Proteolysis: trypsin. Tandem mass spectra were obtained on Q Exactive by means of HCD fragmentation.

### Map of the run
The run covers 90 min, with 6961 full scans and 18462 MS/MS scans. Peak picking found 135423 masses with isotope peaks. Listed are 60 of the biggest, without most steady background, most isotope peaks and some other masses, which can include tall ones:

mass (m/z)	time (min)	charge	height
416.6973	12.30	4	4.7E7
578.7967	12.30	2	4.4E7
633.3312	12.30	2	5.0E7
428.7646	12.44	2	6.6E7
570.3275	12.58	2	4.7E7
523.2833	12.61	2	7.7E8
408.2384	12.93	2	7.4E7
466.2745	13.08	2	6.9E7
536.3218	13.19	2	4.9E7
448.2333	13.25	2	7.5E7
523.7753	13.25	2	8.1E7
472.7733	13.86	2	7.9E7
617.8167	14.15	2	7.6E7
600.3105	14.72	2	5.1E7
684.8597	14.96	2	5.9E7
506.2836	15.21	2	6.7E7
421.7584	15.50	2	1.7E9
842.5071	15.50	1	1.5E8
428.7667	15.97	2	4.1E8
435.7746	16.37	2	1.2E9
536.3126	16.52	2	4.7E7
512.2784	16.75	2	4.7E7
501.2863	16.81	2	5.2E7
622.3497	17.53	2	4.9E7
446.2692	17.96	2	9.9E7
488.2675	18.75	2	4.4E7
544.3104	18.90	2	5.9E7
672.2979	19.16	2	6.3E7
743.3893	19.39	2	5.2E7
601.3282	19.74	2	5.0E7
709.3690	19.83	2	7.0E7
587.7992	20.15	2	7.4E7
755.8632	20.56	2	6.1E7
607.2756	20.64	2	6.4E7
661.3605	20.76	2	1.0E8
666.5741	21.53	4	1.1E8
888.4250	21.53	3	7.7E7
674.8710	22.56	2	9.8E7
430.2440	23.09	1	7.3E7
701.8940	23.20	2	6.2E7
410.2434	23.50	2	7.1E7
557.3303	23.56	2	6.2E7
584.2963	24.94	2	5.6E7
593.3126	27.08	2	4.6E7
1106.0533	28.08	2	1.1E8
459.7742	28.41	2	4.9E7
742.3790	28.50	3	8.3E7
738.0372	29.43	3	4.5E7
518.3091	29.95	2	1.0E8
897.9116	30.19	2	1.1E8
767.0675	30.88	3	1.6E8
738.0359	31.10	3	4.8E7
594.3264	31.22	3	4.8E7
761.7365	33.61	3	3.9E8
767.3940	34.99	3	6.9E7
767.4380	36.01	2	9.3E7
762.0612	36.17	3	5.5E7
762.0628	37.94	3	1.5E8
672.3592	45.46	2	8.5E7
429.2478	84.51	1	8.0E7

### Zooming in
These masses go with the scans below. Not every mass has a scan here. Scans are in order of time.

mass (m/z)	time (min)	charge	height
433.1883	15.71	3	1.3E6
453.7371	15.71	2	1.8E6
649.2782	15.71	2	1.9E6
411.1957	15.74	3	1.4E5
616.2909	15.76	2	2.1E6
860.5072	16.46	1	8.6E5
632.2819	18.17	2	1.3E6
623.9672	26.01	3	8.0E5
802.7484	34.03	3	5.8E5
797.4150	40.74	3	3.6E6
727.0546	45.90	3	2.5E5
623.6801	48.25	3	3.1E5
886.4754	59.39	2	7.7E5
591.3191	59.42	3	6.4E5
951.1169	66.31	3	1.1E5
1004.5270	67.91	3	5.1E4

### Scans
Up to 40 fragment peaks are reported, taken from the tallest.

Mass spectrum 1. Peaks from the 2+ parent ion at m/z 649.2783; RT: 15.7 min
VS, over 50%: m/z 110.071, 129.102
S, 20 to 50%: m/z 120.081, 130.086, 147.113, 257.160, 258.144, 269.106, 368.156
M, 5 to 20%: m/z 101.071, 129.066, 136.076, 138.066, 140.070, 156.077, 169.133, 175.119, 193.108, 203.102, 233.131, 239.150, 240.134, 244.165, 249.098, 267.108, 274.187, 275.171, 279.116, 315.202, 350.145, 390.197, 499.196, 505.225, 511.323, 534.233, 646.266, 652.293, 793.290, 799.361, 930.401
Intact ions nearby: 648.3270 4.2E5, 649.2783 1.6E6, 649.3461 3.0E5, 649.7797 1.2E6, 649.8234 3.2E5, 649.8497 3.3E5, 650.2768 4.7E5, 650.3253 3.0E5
Match: TEHMFFDDQK
Certainty: high
Fragment annotation:
- imm(H), 110.071
- y1-H2O, 129.102
- b3, 368.156
- y2-NH3, 258.144
- y1, 147.113
- imm(F), 120.081
- y1-NH3, 130.086
- HM internal, 269.106
- y2-H2O, 257.160
- y2, 275.171
- y6, 799.361
- a2, 203.102
- imm(Q), 101.071
- y8++, 534.233
- y7, 930.401
- b3-H2O, 350.145
- b4, 499.196
- y3, 390.197
- y5, 652.293
- y4, 505.225
- EH internal, 267.108
- EH-H2O internal, 249.098
- b5, 646.266
- MF internal, 279.116

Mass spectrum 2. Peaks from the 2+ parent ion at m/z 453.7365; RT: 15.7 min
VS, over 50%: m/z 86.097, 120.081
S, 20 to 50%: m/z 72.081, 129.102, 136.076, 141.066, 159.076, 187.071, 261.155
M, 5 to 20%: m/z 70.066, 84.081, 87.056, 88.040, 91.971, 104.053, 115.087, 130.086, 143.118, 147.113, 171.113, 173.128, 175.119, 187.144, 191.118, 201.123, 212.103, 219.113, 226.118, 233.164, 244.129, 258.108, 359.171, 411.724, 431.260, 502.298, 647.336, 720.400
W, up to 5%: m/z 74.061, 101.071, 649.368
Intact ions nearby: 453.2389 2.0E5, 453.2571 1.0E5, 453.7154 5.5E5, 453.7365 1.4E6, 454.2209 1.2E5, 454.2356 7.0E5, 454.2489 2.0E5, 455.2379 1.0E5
Match: EGAFAVANK
Certainty: fairly high
Fragment annotation:
- imm(F), 120.081
- b2, 187.071
- imm(V), 72.081
- y1-H2O, 129.102
- a2, 159.076
- y2, 261.155
- y5, 502.298
- imm(K-NH3), 84.081
- AF-CO internal, 191.118
- b3, 258.108
- y1, 147.113
- y4, 431.260
- y1-NH3, 130.086
- AF internal, 219.113
- y2-NH3, 244.129
- y7, 720.400
- AV-CO internal, 143.118
- AV internal, 171.113
- imm(N), 87.056
- y6, 649.368

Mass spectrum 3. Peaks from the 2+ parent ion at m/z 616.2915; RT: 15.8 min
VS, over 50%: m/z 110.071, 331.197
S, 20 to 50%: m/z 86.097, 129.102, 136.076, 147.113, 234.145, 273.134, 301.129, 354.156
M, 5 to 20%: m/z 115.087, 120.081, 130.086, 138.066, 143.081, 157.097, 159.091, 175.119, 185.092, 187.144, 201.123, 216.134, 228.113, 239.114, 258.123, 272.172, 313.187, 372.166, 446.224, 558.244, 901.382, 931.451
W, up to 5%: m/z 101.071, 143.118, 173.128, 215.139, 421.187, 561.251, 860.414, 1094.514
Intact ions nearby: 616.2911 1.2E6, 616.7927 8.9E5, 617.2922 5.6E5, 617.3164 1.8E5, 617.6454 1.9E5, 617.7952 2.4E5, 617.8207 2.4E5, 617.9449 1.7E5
Match: HYAWIDDPSK
Certainty: high
Fragment annotation:
- imm(H), 110.071
- y3, 331.197
- a2, 273.134
- b2, 301.129
- y1-H2O, 129.102
- imm(L/I), 86.097
- y1, 147.113
- imm(Y), 136.076
- b3-H2O, 354.156
- y2, 234.145
- y1-NH3, 130.086
- y8, 931.451
- imm(W), 159.091
- PS internal, 185.092
- AW internal, 258.123
- y3-H2O, 313.187
- y4, 446.224
- b3, 372.166
- b7, 901.382
- y2-H2O, 216.134
- PS-CO internal, 157.097
- b4, 558.244
- y5, 561.251
- y9, 1094.514
- y7, 860.414
- YAW internal, 421.187

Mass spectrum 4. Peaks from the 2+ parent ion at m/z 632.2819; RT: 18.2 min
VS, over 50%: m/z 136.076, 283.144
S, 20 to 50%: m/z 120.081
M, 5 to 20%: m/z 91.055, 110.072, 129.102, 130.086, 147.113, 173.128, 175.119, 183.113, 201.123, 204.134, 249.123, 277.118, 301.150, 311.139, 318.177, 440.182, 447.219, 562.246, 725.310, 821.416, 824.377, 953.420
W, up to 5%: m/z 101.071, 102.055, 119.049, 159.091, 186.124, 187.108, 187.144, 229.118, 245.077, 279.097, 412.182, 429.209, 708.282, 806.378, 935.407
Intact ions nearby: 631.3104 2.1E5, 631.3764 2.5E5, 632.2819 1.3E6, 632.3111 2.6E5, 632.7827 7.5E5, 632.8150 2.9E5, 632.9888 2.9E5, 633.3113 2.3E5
Match: YFEVYDENGK
Certainty: high
Fragment annotation:
- imm(Y), 136.076
- a2, 283.144
- imm(F), 120.081
- b2, 311.139
- y1-H2O, 129.102
- EV-CO internal, 201.123
- y6, 725.310
- y3, 318.177
- y1, 147.113
- y8, 953.420
- y5, 562.246
- y7, 824.377
- FE internal, 277.118
- y4, 447.219
- y2, 204.134
- b3, 440.182
- y1-NH3, 130.086
- FE-CO internal, 249.123
- y3-NH3, 301.150
- imm(E), 102.055
- EV internal, 229.118
- y4-H2O, 429.209
- YD internal, 279.097
- DE internal, 245.077
- a3, 412.182
- y8-H2O, 935.407
- y2-NH3, 187.108
- y2-H2O, 186.124
- y6-NH3, 708.282

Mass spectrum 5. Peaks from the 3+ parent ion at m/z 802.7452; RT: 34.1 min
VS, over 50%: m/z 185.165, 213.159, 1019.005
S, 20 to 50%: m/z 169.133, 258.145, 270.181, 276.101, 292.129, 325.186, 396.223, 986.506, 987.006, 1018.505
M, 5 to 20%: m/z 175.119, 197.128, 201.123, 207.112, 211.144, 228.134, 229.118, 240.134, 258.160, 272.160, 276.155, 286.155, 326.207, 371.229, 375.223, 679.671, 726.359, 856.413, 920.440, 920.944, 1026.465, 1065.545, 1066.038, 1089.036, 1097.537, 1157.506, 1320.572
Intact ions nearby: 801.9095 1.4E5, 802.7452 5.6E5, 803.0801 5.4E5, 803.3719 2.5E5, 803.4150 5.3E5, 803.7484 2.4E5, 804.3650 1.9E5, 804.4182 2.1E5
Match: VLGTPVQAIM[Oxidation]DTEDRELFVEK
Certainty: fairly high
Fragment annotation:
- a2, 185.165
- y17++ 13C, 1019.005
- b2, 213.159
- y17-CH4SO++ 13C, 987.006
- y17++, 1018.505
- PVQ internal, 325.186
- b3, 270.181
- y2-H2O, 258.145
- y17-CH4SO++, 986.506
- PVQA internal, 396.223
- y2, 276.155
- y19++, 1097.537
- y15++ 13C, 920.944
- b19++, 1066.038
- y3, 375.223
- b4, 371.229
- y15++, 920.440
- LGT internal, 272.160
- y14++, 856.413
- y19-CH4SO++, 1065.545

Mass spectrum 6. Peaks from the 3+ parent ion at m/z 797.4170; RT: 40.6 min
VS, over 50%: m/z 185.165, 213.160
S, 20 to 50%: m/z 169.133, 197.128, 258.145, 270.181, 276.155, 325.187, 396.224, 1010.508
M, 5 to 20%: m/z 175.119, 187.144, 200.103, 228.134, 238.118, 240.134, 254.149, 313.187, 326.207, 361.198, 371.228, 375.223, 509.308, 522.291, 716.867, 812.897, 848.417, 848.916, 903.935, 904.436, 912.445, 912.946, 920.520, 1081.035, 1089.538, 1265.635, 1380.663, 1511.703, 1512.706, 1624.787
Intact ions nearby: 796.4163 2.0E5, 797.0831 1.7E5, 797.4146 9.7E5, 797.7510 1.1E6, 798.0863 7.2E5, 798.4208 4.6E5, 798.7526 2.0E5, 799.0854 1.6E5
Against scan 5, the neutral mass is about 15.98 Da lighter. Shared peaks include scan 5's b2, b3, b4, y2 and y3. Moved by the same mass, divided by the ion's charge: that scan's y14++ to 848.417, y15++ to 912.445, y17++ to 1010.508, y19++ to 1089.538.
Match: VLGTPVQAIMDTEDRELFVEK
Certainty: high
Fragment annotation:
- a2, 185.165
- b2, 213.160
- PVQ internal, 325.187
- PV-CO internal, 169.133
- y17++, 1010.508
- PVQA internal, 396.224
- y2-H2O, 258.145
- PV internal, 197.128
- b3, 270.181
- y2, 276.155
- y15++ 13C, 912.946
- y12 13C, 1512.706
- y12, 1511.703
- y15++, 912.445
- y3, 375.223
- y19++, 1089.538
- y15-NH3++ 13C, 904.436
- y14++ 13C, 848.916
- y4, 522.291
- y10, 1265.635
- VQ internal, 228.134
- PVQAI internal, 509.308
- b4, 371.228
- y15-NH3++, 903.935
- y13, 1624.787
- y11, 1380.663
- y13++, 812.897
- QAI internal, 313.187
- y7, 920.520
- QA internal, 200.103
- y19-NH3++, 1081.035
- y14++, 848.417

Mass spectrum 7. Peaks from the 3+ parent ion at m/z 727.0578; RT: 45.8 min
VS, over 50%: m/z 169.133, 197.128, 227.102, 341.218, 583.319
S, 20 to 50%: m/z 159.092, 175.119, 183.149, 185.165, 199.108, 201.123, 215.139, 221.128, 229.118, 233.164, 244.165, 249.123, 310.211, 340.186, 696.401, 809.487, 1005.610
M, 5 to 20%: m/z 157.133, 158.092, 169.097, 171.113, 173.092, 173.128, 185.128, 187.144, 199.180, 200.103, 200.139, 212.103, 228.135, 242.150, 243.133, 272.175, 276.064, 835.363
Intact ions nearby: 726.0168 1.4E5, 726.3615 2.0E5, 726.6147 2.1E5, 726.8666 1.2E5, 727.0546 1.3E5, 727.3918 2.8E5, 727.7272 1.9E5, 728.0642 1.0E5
Match: TFDM[Oxidation]VGPAPELPVILGANPPK
Certainty: fairly high
Fragment annotation:
- y3, 341.218
- y6, 583.319
- a2, 221.128
- b2, 249.123
- y2, 244.165
- y7, 696.401
- y10, 1005.610
- y8, 809.487
- PEL internal, 340.186
- LPV internal, 310.211
- b8, 835.363
- LGA internal, 242.150
- y3++, 171.113
- y4++, 228.135

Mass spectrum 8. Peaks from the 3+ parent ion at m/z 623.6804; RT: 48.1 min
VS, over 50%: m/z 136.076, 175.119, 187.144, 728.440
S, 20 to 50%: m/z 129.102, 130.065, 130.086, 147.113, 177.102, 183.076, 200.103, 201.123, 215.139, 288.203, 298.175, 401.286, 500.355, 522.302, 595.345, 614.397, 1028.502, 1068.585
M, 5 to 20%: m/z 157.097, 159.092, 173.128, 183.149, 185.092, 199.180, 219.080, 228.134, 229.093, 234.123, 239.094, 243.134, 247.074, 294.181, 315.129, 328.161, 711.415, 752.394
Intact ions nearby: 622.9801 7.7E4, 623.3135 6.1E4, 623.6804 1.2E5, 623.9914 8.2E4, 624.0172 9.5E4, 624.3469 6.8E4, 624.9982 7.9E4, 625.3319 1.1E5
Match: LPSPSLFGNDINNVLLR
Certainty: high
Fragment annotation:
- y6, 728.440
- y1, 175.119
- y3, 401.286
- b10, 1028.502
- y5, 614.397
- y4, 500.355
- y2, 288.203
- b3, 298.175
- b6, 595.345
- y6-NH3, 711.415
- a2, 183.149
- NNV internal, 328.161

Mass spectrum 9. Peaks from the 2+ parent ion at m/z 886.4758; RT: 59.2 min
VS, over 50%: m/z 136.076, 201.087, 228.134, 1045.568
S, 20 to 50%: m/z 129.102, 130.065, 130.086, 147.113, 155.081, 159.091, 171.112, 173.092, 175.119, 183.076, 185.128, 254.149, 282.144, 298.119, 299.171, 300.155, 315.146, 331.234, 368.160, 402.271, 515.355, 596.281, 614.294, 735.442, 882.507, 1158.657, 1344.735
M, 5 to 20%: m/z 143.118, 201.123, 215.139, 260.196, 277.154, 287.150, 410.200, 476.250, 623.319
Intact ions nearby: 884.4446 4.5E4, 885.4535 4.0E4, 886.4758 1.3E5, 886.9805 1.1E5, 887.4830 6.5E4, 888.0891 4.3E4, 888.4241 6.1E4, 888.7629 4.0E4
Match: EAVQWLYFGYLAAIK
Certainty: high
Fragment annotation:
- b2, 201.087
- imm(Y), 136.076
- y9, 1045.568
- VQ internal, 228.134
- y8, 882.507
- b3-H2O, 282.144
- a2, 173.092
- b3, 300.155
- y7, 735.442
- y4, 402.271
- y1, 147.113
- y1-H2O, 129.102
- AVQ internal, 299.171
- y10, 1158.657
- imm(W), 159.091
- y3, 331.234
- y11, 1344.735
- b5-H2O, 596.281
- b2-H2O, 183.076
- y1-NH3, 130.086
- YFG internal, 368.160
- QW internal, 315.146
- y5, 515.355
- LA internal, 185.128
- AV internal, 171.112
- b5, 614.294
- b4-H2O, 410.200
- y2, 260.196
- AV-CO internal, 143.118
- QW-CO internal, 287.150
- LY internal, 277.154

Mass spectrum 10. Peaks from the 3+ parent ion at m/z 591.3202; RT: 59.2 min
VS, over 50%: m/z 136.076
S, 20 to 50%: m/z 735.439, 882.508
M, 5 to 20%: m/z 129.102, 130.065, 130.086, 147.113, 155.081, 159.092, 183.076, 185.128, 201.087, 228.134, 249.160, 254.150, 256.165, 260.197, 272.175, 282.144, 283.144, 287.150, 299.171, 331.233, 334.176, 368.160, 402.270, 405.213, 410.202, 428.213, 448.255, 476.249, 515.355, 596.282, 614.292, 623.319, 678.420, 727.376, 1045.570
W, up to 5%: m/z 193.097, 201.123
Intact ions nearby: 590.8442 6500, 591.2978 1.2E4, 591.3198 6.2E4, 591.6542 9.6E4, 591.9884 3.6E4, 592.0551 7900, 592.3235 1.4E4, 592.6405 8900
Same neutral mass as scan 9, in a different charge state and at about the same time. Shared peaks include scan 9's y1, y2, y3, y4, y5, y7, y8 and y9.
Match: EAVQWLYFGYLAAIK
Certainty: high
Fragment annotation:
- imm(Y), 136.076
- y7, 735.439
- y8, 882.508
- y5, 515.355
- y1, 147.113
- y4, 402.270
- b5-H2O, 596.282
- b4-H2O, 410.202
- y3, 331.233
- y1-H2O, 129.102
- VQ internal, 228.134
- imm(W), 159.092
- GYL internal, 334.176
- y2, 260.197
- b6, 727.376
- y6, 678.420
- b3-H2O, 282.144
- LAA internal, 256.165
- b5, 614.292
- GYLA internal, 405.213
- b2, 201.087
- AVQ internal, 299.171
- y1-NH3, 130.086
- YFG internal, 368.160
- y9, 1045.570
- LA internal, 185.128
- b2-H2O, 183.076
- b4, 428.213

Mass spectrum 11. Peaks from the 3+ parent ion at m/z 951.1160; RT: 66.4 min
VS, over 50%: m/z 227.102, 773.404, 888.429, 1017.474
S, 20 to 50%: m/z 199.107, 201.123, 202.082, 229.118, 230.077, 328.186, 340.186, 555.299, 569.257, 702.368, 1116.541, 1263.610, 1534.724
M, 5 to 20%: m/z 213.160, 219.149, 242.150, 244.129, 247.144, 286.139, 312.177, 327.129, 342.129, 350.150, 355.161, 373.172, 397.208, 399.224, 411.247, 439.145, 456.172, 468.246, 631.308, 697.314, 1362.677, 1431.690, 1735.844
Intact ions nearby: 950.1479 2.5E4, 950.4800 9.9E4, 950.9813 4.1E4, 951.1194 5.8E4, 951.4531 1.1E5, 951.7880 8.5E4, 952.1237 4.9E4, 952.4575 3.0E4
Match: NDPELGAYWASLGDVFVEDAFGSVHR
Certainty: high
Fragment annotation:
- PE internal, 227.102
- y7, 773.404
- y9, 1017.474
- y8, 888.429
- y5, 555.299
- y11, 1263.610
- VE internal, 229.118
- SL internal, 201.123
- y6, 702.368
- y10, 1116.541
- PE-CO internal, 199.107
- PEL internal, 340.186
- y14, 1534.724
- b2, 230.077
- a2, 202.082
- b5, 569.257
- y2, 312.177
- b3, 327.129
- PELGAY internal, 631.308
- PELG internal, 397.208
- DPE internal, 342.129
- VF-CO internal, 219.149
- b4, 456.172
- y12, 1362.677
- PELGA internal, 468.246
- LGA internal, 242.150
- VF internal, 247.144
- LGD internal, 286.139
- b7, 697.314
- SLGD internal, 373.172
- GSV internal, 244.129
- b4-NH3, 439.145
- y3, 411.247
- YW internal, 350.150

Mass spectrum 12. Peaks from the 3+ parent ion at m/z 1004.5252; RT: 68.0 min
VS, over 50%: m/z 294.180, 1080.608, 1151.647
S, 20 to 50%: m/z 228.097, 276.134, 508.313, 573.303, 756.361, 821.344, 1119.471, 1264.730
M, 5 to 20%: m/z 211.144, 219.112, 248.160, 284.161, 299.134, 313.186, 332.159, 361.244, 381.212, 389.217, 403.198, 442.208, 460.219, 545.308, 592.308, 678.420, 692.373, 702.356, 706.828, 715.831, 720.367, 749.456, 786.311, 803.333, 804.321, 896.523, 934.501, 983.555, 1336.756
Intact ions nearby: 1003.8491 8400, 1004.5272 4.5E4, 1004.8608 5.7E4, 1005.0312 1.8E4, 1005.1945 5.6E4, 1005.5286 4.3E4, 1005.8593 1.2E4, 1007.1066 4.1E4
Match: ASSLC[Carbamidomethyl]TSNPNSPITVFAIAPSFAGIFLTK
Certainty: fairly high
Fragment annotation:
- y10, 1080.608
- y11, 1151.647
- y4, 508.313
- FAG internal, 276.134
- y12, 1264.730
- b8, 821.344
- b11, 1119.471
- b3-H2O, 228.097
- PSFAGI internal, 573.303
- y3, 361.244
- b8-NH3, 804.321
- y9, 983.555
- y6, 678.420
- PI internal, 211.144
- SNP internal, 299.134
- y2, 248.160
- y7, 749.456
- PSFAG internal, 460.219
- FAGI internal, 389.217
- PSF internal, 332.159
- b8-H2O, 803.333
- y8, 896.523
- FA internal, 219.112
- APSF internal, 403.198

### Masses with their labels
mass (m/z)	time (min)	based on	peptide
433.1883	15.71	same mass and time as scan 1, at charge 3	TEHMFFDDQK
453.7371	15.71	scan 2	EGAFAVANK
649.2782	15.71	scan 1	TEHMFFDDQK
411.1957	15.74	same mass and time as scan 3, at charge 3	HYAWIDDPSK
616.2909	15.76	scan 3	HYAWIDDPSK
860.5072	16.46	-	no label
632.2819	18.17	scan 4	YFEVYDENGK
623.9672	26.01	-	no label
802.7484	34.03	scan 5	VLGTPVQAIM[Oxidation]DTEDRELFVEK
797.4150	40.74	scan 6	VLGTPVQAIMDTEDRELFVEK
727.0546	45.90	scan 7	TFDM[Oxidation]VGPAPELPVILGANPPK
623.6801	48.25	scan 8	LPSPSLFGNDINNVLLR
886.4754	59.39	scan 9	EAVQWLYFGYLAAIK
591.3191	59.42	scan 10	EAVQWLYFGYLAAIK
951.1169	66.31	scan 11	NDPELGAYWASLGDVFVEDAFGSVHR
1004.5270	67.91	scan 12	ASSLC[Carbamidomethyl]TSNPNSPITVFAIAPSFAGIFLTK